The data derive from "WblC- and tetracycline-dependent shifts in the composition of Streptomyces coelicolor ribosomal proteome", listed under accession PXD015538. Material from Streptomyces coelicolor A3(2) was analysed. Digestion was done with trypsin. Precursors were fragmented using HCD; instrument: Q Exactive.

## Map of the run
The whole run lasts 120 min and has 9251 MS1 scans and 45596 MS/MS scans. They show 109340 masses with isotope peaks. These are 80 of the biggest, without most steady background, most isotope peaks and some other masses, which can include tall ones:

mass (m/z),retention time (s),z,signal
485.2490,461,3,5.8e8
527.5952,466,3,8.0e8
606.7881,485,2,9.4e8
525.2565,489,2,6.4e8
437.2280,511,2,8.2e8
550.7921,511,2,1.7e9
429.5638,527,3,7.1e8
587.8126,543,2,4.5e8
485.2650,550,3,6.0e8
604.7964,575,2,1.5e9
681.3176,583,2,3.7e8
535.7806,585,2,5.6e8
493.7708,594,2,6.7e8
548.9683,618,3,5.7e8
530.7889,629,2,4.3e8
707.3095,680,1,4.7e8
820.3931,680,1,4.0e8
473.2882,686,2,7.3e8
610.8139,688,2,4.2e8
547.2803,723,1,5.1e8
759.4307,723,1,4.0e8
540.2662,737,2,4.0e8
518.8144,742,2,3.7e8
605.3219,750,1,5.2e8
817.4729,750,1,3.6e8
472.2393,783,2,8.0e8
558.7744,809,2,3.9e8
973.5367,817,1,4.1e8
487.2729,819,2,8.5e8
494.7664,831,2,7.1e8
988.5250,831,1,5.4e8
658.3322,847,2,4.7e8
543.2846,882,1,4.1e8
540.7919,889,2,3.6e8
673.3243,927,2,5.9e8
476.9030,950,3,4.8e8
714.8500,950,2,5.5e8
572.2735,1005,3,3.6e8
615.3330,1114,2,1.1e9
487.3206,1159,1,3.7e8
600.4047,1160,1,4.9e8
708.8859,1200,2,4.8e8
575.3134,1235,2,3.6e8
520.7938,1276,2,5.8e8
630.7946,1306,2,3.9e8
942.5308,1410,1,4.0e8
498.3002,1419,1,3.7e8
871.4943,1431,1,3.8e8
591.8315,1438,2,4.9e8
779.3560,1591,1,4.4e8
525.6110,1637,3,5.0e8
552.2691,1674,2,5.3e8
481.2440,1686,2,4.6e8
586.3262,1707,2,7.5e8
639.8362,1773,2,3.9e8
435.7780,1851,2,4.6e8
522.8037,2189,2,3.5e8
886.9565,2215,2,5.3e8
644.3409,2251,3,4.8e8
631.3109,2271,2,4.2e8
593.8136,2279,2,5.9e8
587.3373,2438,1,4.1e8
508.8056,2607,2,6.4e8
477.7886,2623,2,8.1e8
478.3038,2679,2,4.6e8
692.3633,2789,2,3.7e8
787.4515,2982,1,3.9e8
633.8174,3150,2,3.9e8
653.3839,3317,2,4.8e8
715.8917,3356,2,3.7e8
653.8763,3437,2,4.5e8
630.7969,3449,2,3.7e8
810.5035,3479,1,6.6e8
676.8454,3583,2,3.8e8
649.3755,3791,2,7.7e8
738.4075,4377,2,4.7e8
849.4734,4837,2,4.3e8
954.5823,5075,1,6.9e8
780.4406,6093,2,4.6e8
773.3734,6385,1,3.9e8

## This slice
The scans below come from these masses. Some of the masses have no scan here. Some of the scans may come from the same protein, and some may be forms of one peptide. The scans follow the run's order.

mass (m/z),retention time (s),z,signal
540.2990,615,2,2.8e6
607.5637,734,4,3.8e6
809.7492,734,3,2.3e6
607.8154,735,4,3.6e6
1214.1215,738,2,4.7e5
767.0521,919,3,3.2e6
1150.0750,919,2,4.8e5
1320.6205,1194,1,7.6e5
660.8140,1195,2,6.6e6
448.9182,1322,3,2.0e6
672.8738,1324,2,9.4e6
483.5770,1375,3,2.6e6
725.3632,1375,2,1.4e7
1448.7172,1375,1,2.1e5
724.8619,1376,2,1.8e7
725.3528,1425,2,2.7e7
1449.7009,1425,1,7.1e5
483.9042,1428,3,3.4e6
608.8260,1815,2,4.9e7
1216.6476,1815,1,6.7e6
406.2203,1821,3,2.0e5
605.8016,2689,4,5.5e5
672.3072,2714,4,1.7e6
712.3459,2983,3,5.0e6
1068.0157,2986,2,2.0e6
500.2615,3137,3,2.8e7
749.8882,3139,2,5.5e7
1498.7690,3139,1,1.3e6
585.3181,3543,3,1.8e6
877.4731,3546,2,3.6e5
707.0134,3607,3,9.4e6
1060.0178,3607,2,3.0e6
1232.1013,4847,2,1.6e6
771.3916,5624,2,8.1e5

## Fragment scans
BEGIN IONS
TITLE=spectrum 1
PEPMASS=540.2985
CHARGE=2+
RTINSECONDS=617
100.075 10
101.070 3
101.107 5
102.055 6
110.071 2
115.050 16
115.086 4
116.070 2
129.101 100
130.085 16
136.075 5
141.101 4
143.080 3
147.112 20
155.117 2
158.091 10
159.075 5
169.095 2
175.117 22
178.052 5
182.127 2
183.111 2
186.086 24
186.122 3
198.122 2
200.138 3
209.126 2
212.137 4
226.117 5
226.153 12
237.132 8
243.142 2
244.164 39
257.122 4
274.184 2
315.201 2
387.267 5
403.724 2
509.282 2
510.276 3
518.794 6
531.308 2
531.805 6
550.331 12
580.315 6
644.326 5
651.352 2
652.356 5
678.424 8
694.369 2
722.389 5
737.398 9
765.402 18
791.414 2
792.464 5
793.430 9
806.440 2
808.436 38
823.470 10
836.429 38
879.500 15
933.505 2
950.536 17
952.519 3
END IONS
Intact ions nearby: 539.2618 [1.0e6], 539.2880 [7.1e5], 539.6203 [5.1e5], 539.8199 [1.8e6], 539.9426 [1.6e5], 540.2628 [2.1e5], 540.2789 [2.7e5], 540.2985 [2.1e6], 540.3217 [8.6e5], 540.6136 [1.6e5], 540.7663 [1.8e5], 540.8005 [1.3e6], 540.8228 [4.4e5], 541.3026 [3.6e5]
Peak identities:
y1: 147.112
y2: 244.164
y3: 315.201
y8: 823.470
b1: 115.050
b2: 186.086
b3: 257.122
b5: 510.276
b7: 694.369
b8: 765.402
b9: 836.429
y1-H2O: 129.101
y1-NH3: 130.085
y2-H2O: 226.153
y8-NH3: 806.440
y8-NH3++: 403.724
a2: 158.091
a8: 737.398
a9: 808.436
internal PRPSA: 509.282
internal PRPSAA: 580.315
imm. K: 101.107
Match: [Carbamyl]-AAAPRPSAAPK
Assignment confidence: 85%

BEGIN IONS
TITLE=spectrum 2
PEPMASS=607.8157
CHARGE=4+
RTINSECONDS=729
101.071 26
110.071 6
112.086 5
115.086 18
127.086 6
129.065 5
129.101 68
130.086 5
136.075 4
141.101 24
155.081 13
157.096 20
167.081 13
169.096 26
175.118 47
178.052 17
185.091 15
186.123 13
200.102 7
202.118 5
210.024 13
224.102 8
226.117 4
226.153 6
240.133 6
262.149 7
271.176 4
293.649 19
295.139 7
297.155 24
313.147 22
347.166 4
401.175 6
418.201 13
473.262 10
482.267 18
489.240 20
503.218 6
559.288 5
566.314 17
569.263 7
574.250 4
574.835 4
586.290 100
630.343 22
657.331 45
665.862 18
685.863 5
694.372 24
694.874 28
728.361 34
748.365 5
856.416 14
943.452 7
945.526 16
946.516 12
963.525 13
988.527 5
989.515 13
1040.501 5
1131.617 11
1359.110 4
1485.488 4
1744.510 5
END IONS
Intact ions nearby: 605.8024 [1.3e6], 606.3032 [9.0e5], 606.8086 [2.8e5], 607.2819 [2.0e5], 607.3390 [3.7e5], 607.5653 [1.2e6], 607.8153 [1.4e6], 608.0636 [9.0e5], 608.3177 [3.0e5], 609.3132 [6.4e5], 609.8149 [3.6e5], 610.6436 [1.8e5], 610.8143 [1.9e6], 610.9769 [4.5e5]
Peak identities:
y1: 175.118
y3: 347.166
y4: 418.201
y5: 489.240
y6: 586.290
y6++: 293.649
y7: 657.331
y8: 728.361
y9: 856.416
y10: 943.452
y11: 1040.501
b3: 271.176
b10: 963.525
b10++: 482.267
b12: 1131.617
b12++: 566.314
b13++: 630.343
b14++: 665.862
b15++: 694.372
y4-NH3: 401.175
y6-NH3: 569.263
b3-H2O++: 127.086
b10-H2O: 945.526
b10-NH3: 946.516
b10-H2O++: 473.262
b15-NH3++: 685.863
internal AG: 129.065
internal AP-CO: 141.101
internal GP: 155.081
internal PS-CO: 157.096
internal PS-H2O: 167.081
internal AP: 169.096
internal PS: 185.091
internal AQ: 200.102
internal AGP: 226.117
internal AAP: 240.133
internal PSQ-H2O: 295.139
internal PAQ: 297.155
internal PSQ: 313.147
imm. Q: 101.071
imm. R-NH3: 112.086
b15++ M+1: 694.874
Match: KAAPRPSAPSPAQAGPSQAAPAAGDR at M+1
Assignment confidence: 99%

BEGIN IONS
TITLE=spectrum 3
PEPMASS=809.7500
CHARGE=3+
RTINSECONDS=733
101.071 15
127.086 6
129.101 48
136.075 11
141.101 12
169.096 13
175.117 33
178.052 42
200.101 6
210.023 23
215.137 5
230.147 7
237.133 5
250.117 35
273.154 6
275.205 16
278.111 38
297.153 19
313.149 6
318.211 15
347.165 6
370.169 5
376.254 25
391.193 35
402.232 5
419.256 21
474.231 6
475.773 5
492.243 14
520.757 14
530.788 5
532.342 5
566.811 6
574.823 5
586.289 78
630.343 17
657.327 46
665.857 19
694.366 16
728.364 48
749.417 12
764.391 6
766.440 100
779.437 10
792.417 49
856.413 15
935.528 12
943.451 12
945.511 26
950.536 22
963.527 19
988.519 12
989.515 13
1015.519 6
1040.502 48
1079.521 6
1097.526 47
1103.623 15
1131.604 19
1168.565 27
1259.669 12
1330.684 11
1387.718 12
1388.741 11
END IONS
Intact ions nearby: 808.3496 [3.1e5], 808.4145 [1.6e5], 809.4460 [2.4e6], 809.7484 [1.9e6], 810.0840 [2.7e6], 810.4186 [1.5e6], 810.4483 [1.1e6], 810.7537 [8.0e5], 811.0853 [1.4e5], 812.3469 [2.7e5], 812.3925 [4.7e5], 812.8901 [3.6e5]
Peak identities:
y1: 175.117
y3: 347.165
y6: 586.289
y7: 657.327
y8: 728.364
y9: 856.413
y10: 943.451
y11: 1040.502
y11++: 520.757
y12: 1097.526
y13: 1168.565
b8: 779.437
b10: 963.527
b11++: 530.788
b12: 1131.604
b13: 1259.669
b13++: 630.343
b14++: 665.857
b15: 1387.718
b15++: 694.366
y12-H2O: 1079.521
b3-H2O++: 127.086
b10-H2O: 945.511
a10: 935.528
a12: 1103.623
internal AP-CO: 141.101
internal AP: 169.096
internal AQ: 200.101
internal PAQ: 297.153
internal PSQ: 313.149
internal GPSQ: 370.169
imm. Q: 101.071
Match: KAAPRPSAPSPAQAGPSQAAPAAGDR
Assignment confidence: 99%

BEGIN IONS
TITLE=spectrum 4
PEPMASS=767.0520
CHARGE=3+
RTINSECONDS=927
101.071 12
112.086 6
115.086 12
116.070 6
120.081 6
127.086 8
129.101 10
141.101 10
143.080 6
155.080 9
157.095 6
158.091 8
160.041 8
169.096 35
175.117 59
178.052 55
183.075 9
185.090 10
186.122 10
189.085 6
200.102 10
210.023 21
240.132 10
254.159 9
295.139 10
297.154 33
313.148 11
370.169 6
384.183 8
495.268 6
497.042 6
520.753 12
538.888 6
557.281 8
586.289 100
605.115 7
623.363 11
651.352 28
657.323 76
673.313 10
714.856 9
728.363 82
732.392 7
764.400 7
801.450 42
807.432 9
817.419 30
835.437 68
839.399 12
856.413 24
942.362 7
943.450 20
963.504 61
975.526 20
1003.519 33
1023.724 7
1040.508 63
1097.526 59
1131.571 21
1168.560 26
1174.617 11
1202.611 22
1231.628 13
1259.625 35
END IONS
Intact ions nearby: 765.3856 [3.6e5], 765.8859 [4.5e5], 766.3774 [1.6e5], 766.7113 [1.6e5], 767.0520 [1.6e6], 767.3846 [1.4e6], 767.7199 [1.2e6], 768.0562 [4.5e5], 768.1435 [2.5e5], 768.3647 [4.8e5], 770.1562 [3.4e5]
Against scan 3, this peptide measures about 128.09 Da lighter. Recurring here: scan 3's y7, y8, y9, y10, y11, y11++, y12 and y13. Moved by the same mass: scan 3's b8 to 651.352 (b7 here), b10 to 835.437 (b9 here), b12 to 1003.519 (b11 here), b13 to 1131.571 (b12 here), b15 to 1259.625 (b14 here).
Peak identities:
y1: 175.117
y6: 586.289
y7: 657.323
y8: 728.363
y9: 856.413
y10: 943.450
y11: 1040.508
y11++: 520.753
y12: 1097.526
y13: 1168.560
b2: 143.080
b3: 240.132
b7: 651.352
b9: 835.437
b11: 1003.519
b12: 1131.571
b13: 1202.611
b14: 1259.625
y1-NH3: 158.091
y9-NH3: 839.399
b9-H2O: 817.419
b12-H2O++: 557.281
a2: 115.086
a11: 975.526
a13: 1174.617
internal GP-CO: 127.086
internal AP-CO: 141.101
internal GP: 155.080
internal PS-CO: 157.095
internal AP: 169.096
internal PS: 185.090
internal AQ: 200.102
internal PR: 254.159
internal PSQ-H2O: 295.139
internal PAQ: 297.154
internal PSQ: 313.148
internal GPSQ: 370.169
internal SPAQ: 384.183
imm. Q: 101.071
imm. R-NH3: 112.086
Match: AAPRPSAPSPAQAGPSQAAPAAGDR
Assignment confidence: 99%

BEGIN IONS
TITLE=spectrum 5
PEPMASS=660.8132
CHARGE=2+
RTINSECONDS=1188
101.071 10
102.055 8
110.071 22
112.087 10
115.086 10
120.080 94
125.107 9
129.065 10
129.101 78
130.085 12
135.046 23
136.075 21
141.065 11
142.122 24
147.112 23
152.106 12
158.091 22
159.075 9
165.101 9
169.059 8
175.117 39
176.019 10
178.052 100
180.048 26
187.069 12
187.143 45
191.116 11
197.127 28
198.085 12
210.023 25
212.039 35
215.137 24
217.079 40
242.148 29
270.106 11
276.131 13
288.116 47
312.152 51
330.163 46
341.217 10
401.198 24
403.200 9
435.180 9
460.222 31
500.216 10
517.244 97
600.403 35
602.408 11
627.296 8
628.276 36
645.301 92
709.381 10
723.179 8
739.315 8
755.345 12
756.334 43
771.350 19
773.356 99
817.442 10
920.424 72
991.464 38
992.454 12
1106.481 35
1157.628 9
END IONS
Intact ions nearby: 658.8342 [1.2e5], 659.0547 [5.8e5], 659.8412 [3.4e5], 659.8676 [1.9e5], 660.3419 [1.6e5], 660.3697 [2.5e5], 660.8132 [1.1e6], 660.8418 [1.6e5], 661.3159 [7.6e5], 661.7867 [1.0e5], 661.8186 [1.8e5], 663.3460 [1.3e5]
Peak identities:
y1: 175.117
y4: 403.200
y5: 460.222
y6: 517.244
y7: 645.301
y8: 773.356
y9: 920.424
y10: 991.464
y11: 1106.481
b2: 215.137
b3: 330.163
b4: 401.198
y1-NH3: 158.091
y6-NH3: 500.216
y7-NH3: 628.276
y8-NH3: 756.334
b2-H2O: 197.127
b3-H2O: 312.152
a2: 187.143
internal DA-CO: 159.075
internal DA: 187.069
internal TD: 217.079
internal TDA-H2O: 270.106
internal FQ: 276.131
internal TDA: 288.116
internal TDAF: 435.180
imm. Q: 101.071
imm. R-NH3: 112.087
imm. F: 120.080
Match: LTDAFQQGGGNGR
Assignment confidence: 99%

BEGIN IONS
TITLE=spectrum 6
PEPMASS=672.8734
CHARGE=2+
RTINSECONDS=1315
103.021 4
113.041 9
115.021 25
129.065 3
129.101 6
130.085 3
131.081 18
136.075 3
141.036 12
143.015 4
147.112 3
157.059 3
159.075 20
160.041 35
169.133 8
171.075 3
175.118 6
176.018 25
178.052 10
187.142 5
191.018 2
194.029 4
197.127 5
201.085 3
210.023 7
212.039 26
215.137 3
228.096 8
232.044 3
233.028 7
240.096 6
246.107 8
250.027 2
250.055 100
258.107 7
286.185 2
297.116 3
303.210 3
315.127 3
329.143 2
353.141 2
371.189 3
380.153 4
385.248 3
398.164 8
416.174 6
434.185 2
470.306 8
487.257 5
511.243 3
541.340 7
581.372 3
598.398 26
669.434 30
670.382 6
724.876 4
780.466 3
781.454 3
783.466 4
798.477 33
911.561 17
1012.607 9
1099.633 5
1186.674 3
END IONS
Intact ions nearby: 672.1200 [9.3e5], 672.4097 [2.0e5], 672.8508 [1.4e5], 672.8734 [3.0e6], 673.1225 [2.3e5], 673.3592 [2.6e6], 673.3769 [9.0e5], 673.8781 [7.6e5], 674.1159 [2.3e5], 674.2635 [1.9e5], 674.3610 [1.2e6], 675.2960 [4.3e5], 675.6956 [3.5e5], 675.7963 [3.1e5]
Peak identities:
y1: 147.112
y2: 303.210
y5: 598.398
y6: 669.434
y7: 798.477
y8: 911.561
y9: 1012.607
y10: 1099.633
y11: 1186.674
b2: 159.075
b3: 246.107
b5: 434.185
y1-H2O: 129.101
y1-NH3: 130.085
y2-NH3: 286.185
y3-NH3: 385.248
y5-NH3: 581.372
y7-H2O: 780.466
y7-NH3: 781.454
b3-H2O: 228.096
b4-H2O: 315.127
b5-H2O: 416.174
a2: 131.081
Match: SASSTIEAPVVRK
Assignment confidence: 99%

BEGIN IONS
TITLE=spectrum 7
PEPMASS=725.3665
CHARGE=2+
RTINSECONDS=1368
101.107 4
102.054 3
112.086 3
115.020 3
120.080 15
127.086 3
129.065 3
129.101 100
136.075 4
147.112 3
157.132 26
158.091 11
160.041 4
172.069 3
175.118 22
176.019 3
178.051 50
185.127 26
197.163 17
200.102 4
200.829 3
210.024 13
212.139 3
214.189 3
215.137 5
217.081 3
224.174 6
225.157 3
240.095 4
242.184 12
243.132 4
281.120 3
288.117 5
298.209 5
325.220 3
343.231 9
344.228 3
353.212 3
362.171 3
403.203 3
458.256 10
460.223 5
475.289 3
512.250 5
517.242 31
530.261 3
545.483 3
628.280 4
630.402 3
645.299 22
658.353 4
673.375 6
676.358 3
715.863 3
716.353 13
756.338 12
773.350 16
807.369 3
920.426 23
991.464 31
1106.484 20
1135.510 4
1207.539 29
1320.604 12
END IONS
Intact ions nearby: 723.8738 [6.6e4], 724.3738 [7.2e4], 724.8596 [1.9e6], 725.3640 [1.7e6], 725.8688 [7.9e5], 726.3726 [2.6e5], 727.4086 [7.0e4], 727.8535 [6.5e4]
Peak identities:
y1: 175.118
y4: 403.203
y5: 460.223
y6: 517.242
y7: 645.299
y8: 773.350
y9: 920.426
y10: 991.464
y11: 1106.484
y12: 1207.539
y13: 1320.604
b2: 242.184
b3: 343.231
b4: 458.256
b6: 676.358
y1-NH3: 158.091
y7-NH3: 628.280
y8-NH3: 756.338
b2-H2O: 224.174
b2-NH3: 225.157
b3-H2O: 325.220
b6-H2O: 658.353
a1: 101.107
a2: 214.189
p-H2O++: 715.863
p-NH3++: 716.353
internal GN: 172.069
internal LT: 215.137
internal TD: 217.081
internal TDA: 288.117
imm. R-NH3: 112.086
imm. F: 120.080
Match: KLTDAFQQGGGNGR at M+1
Assignment confidence: 99%

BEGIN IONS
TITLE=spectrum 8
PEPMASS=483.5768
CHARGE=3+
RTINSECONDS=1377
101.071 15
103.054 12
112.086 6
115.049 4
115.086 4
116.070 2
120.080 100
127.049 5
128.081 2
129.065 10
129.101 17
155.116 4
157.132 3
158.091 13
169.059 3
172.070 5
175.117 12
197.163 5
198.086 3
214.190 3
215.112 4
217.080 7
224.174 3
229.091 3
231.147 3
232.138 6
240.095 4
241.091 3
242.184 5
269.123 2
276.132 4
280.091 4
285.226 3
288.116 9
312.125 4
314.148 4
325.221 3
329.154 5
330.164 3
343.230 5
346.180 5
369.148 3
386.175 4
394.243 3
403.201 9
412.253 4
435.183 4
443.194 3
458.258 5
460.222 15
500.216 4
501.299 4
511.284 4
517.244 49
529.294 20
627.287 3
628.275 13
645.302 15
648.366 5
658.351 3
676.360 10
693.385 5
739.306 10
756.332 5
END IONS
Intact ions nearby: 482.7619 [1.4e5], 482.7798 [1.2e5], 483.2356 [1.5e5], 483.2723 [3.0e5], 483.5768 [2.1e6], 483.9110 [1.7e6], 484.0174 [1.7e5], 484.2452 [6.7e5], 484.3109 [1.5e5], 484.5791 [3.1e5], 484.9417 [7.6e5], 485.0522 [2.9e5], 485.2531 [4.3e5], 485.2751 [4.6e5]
Relative to scan 5, the neutral mass is about 128.10 Da heavier. Shared peaks include that scan's y1, y4, y5, y6 and y7. Shifted by that mass: scan 5's b2 to 343.230 (b3 here), b3 to 458.258 (b4 here), b4 to 529.294 (b5 here).
Peak identities:
y1: 175.117
y2: 232.138
y3: 346.180
y4: 403.201
y5: 460.222
y6: 517.244
y7: 645.302
b2: 242.184
b3: 343.230
b4: 458.258
b5: 529.294
b6: 676.360
y1-NH3: 158.091
y2-NH3: 215.112
y3-NH3: 329.154
y4-NH3: 386.175
y5-NH3: 443.194
y6-NH3: 500.216
y7-NH3: 628.275
y8-NH3: 756.332
b2-H2O: 224.174
b3-H2O: 325.221
b5-H2O: 511.284
b6-H2O: 658.351
a2: 214.190
a5: 501.299
a6: 648.366
internal GG: 115.049
internal GN: 172.070
internal TD: 217.080
internal GGN: 229.091
internal FQ: 276.132
internal TDA: 288.116
internal LTD: 330.164
internal TDAF: 435.183
imm. Q: 101.071
imm. R-NH3: 112.086
imm. F: 120.080
Match: KLTDAFQQGGGNGR
Assignment confidence: 99%

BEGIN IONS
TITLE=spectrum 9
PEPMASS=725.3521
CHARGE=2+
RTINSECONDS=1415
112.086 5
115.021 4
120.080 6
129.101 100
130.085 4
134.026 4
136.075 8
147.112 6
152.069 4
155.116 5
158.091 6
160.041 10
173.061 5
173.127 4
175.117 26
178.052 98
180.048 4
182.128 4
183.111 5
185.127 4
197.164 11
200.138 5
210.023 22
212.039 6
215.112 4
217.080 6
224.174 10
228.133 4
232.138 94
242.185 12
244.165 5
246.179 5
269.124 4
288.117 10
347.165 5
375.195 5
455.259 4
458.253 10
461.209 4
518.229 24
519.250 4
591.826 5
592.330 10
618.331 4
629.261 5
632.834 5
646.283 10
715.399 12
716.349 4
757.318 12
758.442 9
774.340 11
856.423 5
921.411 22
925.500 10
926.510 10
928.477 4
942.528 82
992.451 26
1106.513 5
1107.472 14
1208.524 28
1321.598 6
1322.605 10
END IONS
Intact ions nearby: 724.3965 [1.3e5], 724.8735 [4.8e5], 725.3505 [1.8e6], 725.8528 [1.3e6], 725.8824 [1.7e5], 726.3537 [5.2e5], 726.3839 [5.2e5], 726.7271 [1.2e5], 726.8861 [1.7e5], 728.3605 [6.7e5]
Relative to scan 8, the neutral mass is about 0.98 Da heavier. Shared peaks include that scan's b2, b4, y1 and y2. Shifted by that mass: that scan's y3 to 347.165, y5 to 461.209, y6 to 518.229, y7 to 646.283.
Peak identities:
y1: 175.117
y2: 232.138
y3: 347.165
y5: 461.209
y6: 518.229
y7: 646.283
y8: 774.340
y9: 921.411
y10: 992.451
y11: 1107.472
y12: 1208.524
y13: 1321.598
b2: 242.185
b4: 458.253
y1-NH3: 158.091
y2-NH3: 215.112
y7-NH3: 629.261
y8-NH3: 757.318
b2-H2O: 224.174
p-H2O++: 716.349
internal TDA: 288.117
imm. R-NH3: 112.086
imm. F: 120.080
Match: KLTDAFQQGGGN[Deamidated]GR
Assignment confidence: 99%

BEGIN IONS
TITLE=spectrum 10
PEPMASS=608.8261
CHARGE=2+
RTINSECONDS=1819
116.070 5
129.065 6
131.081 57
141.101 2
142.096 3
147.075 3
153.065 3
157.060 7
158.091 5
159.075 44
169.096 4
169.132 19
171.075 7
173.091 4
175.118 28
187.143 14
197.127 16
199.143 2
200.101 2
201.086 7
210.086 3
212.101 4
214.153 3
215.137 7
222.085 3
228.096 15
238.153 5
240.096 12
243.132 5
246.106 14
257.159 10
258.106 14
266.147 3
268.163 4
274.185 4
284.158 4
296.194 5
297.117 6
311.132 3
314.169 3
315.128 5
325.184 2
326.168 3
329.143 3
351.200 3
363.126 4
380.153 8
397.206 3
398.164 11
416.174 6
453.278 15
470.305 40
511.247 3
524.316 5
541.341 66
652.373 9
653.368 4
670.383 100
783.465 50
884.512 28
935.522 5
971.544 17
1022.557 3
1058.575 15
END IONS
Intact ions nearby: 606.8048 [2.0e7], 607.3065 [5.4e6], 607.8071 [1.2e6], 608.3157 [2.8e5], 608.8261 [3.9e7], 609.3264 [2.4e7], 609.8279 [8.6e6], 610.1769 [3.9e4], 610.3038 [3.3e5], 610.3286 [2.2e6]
Against scan 6, this peptide measures about 128.09 Da lighter. The peaks in common include that scan's b2 and b3. Moved by the same mass: scan 6's y2 to 175.118 (y1 here), y5 to 470.305 (y4 here), y6 to 541.341 (y5 here), y7 to 670.383 (y6 here), y8 to 783.465 (y7 here).
Peak identities:
y1: 175.118
y2: 274.185
y4: 470.305
y5: 541.341
y6: 670.383
y7: 783.465
y8: 884.512
y9: 971.544
y10: 1058.575
b2: 159.075
b3: 246.106
y1-NH3: 158.091
y2-NH3: 257.159
y4-NH3: 453.278
y5-NH3: 524.316
y6-H2O: 652.373
b3-H2O: 228.096
b4-H2O: 315.128
b5-H2O: 416.174
a2: 131.081
internal AP-CO: 141.101
internal AP: 169.096
internal PV-CO: 169.132
internal EA-CO: 173.091
internal TI-CO: 187.143
internal PV: 197.127
internal VV: 199.143
internal EA: 201.086
internal TI: 215.137
internal IE: 243.132
internal APV: 268.163
internal PVV: 296.194
internal IEA: 314.169
internal EAPV: 397.206
Match: SASSTIEAPVVR
Assignment confidence: 99%

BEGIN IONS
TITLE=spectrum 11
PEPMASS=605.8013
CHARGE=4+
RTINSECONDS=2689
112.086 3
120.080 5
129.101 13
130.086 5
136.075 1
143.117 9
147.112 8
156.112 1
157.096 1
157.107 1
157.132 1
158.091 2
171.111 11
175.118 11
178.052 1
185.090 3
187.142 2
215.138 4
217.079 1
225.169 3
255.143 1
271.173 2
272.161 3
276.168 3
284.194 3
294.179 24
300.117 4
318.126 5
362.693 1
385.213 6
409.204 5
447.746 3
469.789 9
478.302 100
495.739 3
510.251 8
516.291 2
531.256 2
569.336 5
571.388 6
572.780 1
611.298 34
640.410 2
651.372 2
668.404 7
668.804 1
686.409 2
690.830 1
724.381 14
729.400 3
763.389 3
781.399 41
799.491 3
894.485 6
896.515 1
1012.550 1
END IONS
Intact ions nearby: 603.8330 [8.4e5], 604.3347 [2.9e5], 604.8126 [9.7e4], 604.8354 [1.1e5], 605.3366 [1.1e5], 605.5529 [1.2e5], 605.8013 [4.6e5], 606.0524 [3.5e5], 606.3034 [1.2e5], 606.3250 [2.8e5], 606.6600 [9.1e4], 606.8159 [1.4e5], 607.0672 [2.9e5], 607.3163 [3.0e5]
Peak identities:
y1: 175.118
y4: 516.291
y7: 729.400
y10: 1012.550
b7++: 495.739
b8++: 531.256
b10++: 668.804
y1-H2O: 157.107
y1-NH3: 158.091
y2-NH3: 255.143
imm. R-NH3: 112.086
imm. Y: 136.075
Match: QRRQEYEAM[Oxidation]QAPSVGGVMLPR at M+1
Assignment confidence: 90%

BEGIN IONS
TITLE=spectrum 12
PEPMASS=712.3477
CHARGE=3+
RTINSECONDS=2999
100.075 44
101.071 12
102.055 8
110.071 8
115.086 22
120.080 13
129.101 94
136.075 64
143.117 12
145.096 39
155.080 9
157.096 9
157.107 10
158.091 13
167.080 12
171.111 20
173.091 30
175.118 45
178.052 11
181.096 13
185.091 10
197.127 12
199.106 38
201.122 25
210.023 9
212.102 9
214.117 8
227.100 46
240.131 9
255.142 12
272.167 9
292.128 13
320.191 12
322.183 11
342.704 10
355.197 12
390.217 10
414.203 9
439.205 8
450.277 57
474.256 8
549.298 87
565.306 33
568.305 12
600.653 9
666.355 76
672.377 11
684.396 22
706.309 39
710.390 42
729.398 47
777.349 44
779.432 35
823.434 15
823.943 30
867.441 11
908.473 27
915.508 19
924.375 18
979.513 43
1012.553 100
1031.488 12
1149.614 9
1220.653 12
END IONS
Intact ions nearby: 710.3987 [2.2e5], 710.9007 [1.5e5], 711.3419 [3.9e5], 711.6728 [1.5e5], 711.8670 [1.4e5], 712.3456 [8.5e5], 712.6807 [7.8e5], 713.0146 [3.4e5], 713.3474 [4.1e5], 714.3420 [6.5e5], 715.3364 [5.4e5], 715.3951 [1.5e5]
Peak identities:
y1: 175.118
y2: 272.167
y6: 672.377
y7: 729.398
y9: 915.508
y10: 1012.553
b3: 414.203
b5: 706.309
b6: 777.349
b7: 924.375
y1-H2O: 157.107
y1-NH3: 158.091
y2-NH3: 255.142
internal VGG: 214.117
internal APSV: 355.197
imm. Q: 101.071
imm. E: 102.055
imm. Y: 136.075
Match: RQEYEAM[Oxidation]QAPSVGGVMLPR
Assignment confidence: 99%

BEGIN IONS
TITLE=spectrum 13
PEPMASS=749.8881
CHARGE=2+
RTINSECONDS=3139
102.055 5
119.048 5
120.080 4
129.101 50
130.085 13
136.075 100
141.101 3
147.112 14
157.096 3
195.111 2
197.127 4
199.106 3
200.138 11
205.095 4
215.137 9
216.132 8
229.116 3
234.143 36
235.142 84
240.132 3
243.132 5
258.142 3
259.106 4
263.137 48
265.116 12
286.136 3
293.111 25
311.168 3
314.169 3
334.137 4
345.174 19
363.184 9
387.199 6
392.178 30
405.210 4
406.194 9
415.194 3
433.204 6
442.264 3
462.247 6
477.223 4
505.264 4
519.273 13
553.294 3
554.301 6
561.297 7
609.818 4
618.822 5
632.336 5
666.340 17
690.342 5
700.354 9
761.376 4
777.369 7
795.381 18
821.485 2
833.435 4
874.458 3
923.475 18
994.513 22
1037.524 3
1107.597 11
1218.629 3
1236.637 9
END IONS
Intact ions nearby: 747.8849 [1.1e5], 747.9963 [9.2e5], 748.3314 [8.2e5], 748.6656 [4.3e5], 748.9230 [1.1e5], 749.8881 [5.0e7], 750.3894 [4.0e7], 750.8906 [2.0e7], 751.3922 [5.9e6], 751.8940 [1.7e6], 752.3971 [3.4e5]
Peak identities:
y1: 147.112
y2: 234.143
y3: 363.184
y5: 519.273
y6: 666.340
y7: 795.381
y8: 923.475
y9: 994.513
y10: 1107.597
y10++: 554.301
y11: 1236.637
y11++: 618.822
y12++: 700.354
b2: 263.137
b3: 392.178
b4: 505.264
b7: 833.435
b9: 1037.524
y1-H2O: 129.101
y1-NH3: 130.085
y2-H2O: 216.132
y3-H2O: 345.174
y7-H2O: 777.369
y11-H2O: 1218.629
y11-H2O++: 609.818
a2: 235.142
internal GV: 157.096
internal AK: 200.138
internal FG: 205.095
internal EL-CO: 215.137
internal VE: 229.116
internal KE-H2O: 240.132
internal EL: 243.132
internal KE: 258.142
internal YE-CO: 265.116
internal GVE: 286.136
internal YE: 293.111
internal ELA: 314.169
internal EFG: 334.137
internal KEF-H2O: 387.199
internal KEF: 405.210
internal YEL: 406.194
internal EFGV: 433.204
internal ELAK: 442.264
imm. E: 102.055
imm. F: 120.080
imm. Y: 136.075
Match: VYELAKEFGVESK
Assignment confidence: 99%

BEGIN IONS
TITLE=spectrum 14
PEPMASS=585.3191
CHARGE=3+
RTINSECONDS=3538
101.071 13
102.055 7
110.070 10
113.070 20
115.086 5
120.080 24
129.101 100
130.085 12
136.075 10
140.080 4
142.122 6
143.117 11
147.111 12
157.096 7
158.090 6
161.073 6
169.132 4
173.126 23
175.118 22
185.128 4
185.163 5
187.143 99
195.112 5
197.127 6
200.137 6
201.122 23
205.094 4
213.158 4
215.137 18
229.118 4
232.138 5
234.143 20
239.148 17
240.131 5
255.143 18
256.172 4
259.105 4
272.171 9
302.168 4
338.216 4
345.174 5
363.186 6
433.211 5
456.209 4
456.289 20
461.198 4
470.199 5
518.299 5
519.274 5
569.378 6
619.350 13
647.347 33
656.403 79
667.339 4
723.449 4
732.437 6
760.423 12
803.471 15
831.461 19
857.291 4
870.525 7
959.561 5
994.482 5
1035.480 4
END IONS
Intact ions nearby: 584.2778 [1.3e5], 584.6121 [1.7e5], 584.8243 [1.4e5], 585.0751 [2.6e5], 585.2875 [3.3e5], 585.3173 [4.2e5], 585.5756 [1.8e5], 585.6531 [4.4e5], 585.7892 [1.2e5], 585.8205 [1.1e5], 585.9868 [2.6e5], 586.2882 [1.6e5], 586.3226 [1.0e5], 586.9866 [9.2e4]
Against scan 13, this peptide measures about 255.17 Da heavier. The peaks in common include scan 13's y1, y2, y3 and y5. Moved by the same mass: scan 13's b2 to 518.299 (b4 here), b3 to 647.347 (b5 here), b4 to 760.423 (b6 here).
Peak identities:
y1: 147.111
y2: 234.143
y3: 363.186
y5: 519.274
b2: 256.172
b4: 518.299
b5: 647.347
b6: 760.423
b7: 831.461
b8: 959.561
y1-H2O: 129.101
y1-NH3: 130.085
y3-H2O: 345.174
b2-NH3: 239.148
b2-NH3++: 120.080
b3-NH3: 338.216
a5: 619.350
a6: 732.437
a7: 803.471
imm. E: 102.055
imm. Y: 136.075
Match: VRVYELAKEFGVESK
Assignment confidence: 99%

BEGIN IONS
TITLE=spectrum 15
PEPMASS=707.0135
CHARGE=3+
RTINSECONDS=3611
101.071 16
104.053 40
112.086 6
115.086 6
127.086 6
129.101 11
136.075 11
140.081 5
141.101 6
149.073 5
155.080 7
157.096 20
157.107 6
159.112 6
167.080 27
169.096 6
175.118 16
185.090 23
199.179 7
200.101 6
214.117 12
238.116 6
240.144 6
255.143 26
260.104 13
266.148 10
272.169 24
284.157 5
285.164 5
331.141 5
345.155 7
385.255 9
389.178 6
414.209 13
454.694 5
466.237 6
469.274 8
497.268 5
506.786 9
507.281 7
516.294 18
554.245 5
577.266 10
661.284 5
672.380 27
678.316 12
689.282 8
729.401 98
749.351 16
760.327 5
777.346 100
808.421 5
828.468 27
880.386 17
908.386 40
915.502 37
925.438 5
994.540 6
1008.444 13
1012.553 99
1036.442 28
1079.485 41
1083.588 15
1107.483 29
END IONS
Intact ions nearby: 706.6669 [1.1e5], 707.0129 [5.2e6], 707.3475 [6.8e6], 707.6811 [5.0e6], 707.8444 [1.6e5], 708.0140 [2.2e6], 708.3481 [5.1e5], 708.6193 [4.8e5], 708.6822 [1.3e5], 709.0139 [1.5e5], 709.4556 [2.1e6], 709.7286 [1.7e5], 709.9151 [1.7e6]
Relative to scan 12, the neutral mass is about 16.00 Da lighter. Recurring here: that scan's b3, b6, y1, y2, y6, y7, y9 and y10. Moved by the same mass: scan 12's b7 to 908.386.
Peak identities:
y1: 175.118
y2: 272.169
y3: 385.255
y4: 516.294
y6: 672.380
y7: 729.401
y8: 828.468
y9: 915.502
y10: 1012.553
y10++: 506.786
y11: 1083.588
b2: 285.164
b3: 414.209
b4: 577.266
b6: 777.346
b6++: 389.178
b7: 908.386
b7++: 454.694
b8: 1036.442
b9: 1107.483
b9++: 554.245
y1-H2O: 157.107
y2-NH3: 255.143
y10-H2O: 994.540
b5-NH3: 689.282
b6-NH3: 760.327
a6: 749.351
a7: 880.386
a8: 1008.444
a9: 1079.485
internal VG-CO: 129.101
internal AP-CO: 141.101
internal VG: 157.096
internal PS-H2O: 167.080
internal AP: 169.096
internal PS: 185.090
internal QA: 200.101
internal VGG: 214.117
internal MQ: 260.104
internal PSV-H2O: 266.148
internal PSV: 284.157
internal AMQ: 331.141
internal GGVM: 345.155
internal PSVGGV: 497.268
imm. Q: 101.071
imm. M: 104.053
imm. R-NH3: 112.086
imm. Y: 136.075
Match: RQEYEAMQAPSVGGVMLPR
Assignment confidence: 99%

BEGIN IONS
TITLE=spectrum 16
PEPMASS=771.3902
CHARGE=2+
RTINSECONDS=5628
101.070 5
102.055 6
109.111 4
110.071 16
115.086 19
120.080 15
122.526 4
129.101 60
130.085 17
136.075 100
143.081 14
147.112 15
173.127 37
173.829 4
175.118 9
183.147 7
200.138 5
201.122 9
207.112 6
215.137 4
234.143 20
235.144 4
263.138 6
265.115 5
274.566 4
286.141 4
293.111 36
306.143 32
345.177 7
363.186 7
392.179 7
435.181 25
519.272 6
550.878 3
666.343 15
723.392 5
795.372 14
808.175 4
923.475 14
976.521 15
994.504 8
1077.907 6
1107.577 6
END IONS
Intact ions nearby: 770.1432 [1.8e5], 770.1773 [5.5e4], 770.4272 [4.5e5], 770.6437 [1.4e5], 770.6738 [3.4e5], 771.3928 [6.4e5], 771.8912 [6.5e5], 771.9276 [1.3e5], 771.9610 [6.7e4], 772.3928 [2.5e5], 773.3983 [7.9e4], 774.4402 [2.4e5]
Relative to scan 13, the neutral mass is about 43.00 Da heavier. The peaks in common include that scan's y2, y3, y5, y6, y7, y8, y9 and y10. Moved by the same mass: that scan's b2 to 306.143, b3 to 435.181.
Peak identities:
y1: 147.112
y2: 234.143
y3: 363.186
y5: 519.272
y6: 666.343
y7: 795.372
y8: 923.475
y9: 994.504
y10: 1107.577
b1: 143.081
b2: 306.143
b3: 435.181
y1-H2O: 129.101
y1-NH3: 130.085
y3-H2O: 345.177
y9-H2O: 976.521
a1: 115.086
internal AK: 200.138
internal YE-CO: 265.115
internal YE: 293.111
imm. E: 102.055
imm. F: 120.080
imm. Y: 136.075
y2 M+1: 235.144
Match: [Carbamyl]-VYELAKEFGVESK
Assignment confidence: 90%

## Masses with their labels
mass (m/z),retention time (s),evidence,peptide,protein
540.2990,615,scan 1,[Carbamyl]-AAAPRPSAAPK,infB
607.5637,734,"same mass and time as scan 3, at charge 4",KAAPRPSAPSPAQAGPSQAAPAAGDR,infB
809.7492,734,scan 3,KAAPRPSAPSPAQAGPSQAAPAAGDR,infB
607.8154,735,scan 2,KAAPRPSAPSPAQAGPSQAAPAAGDR at M+1,infB
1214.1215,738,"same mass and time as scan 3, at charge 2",KAAPRPSAPSPAQAGPSQAAPAAGDR,infB
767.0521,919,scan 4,AAPRPSAPSPAQAGPSQAAPAAGDR,infB
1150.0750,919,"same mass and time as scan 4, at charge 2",AAPRPSAPSPAQAGPSQAAPAAGDR,infB
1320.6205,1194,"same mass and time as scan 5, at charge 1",LTDAFQQGGGNGR,infB
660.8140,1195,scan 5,LTDAFQQGGGNGR,infB
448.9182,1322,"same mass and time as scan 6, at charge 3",SASSTIEAPVVRK,infB
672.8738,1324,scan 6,SASSTIEAPVVRK,infB
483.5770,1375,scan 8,KLTDAFQQGGGNGR,infB
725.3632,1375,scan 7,KLTDAFQQGGGNGR at M+1,infB
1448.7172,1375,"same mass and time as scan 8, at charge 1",KLTDAFQQGGGNGR,infB
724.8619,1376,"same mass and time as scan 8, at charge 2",KLTDAFQQGGGNGR,infB
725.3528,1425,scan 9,KLTDAFQQGGGN[Deamidated]GR,infB
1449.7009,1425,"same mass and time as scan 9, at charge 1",KLTDAFQQGGGN[Deamidated]GR,infB
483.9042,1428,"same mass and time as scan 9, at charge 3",KLTDAFQQGGGN[Deamidated]GR,infB
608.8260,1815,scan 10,SASSTIEAPVVR,infB
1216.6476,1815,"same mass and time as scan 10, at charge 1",SASSTIEAPVVR,infB
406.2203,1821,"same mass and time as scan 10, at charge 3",SASSTIEAPVVR,infB
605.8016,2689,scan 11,QRRQEYEAM[Oxidation]QAPSVGGVMLPR at M+1,infB
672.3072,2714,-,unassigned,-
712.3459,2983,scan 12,RQEYEAM[Oxidation]QAPSVGGVMLPR,infB
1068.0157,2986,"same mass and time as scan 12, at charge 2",RQEYEAM[Oxidation]QAPSVGGVMLPR,infB
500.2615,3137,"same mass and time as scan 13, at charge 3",VYELAKEFGVESK,infB
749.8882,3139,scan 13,VYELAKEFGVESK,infB
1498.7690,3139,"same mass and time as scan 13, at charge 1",VYELAKEFGVESK,infB
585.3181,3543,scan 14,VRVYELAKEFGVESK,infB
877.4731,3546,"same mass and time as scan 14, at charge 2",VRVYELAKEFGVESK,infB
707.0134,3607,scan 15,RQEYEAMQAPSVGGVMLPR,infB
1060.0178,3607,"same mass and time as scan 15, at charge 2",RQEYEAMQAPSVGGVMLPR,infB
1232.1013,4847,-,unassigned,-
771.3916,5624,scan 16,[Carbamyl]-VYELAKEFGVESK,infB

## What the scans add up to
- Scans 1, 2, 3, 4, 5, 6, 7, 8, 9, 10, 11, 12, 13, 14, 15 and 16: 11 peptides of Translation initiation factor IF-2 (infB, Q8CJQ8). These scans cover residues 4-18, 33-58, 68-104 and 413-433 of its 1033 residues.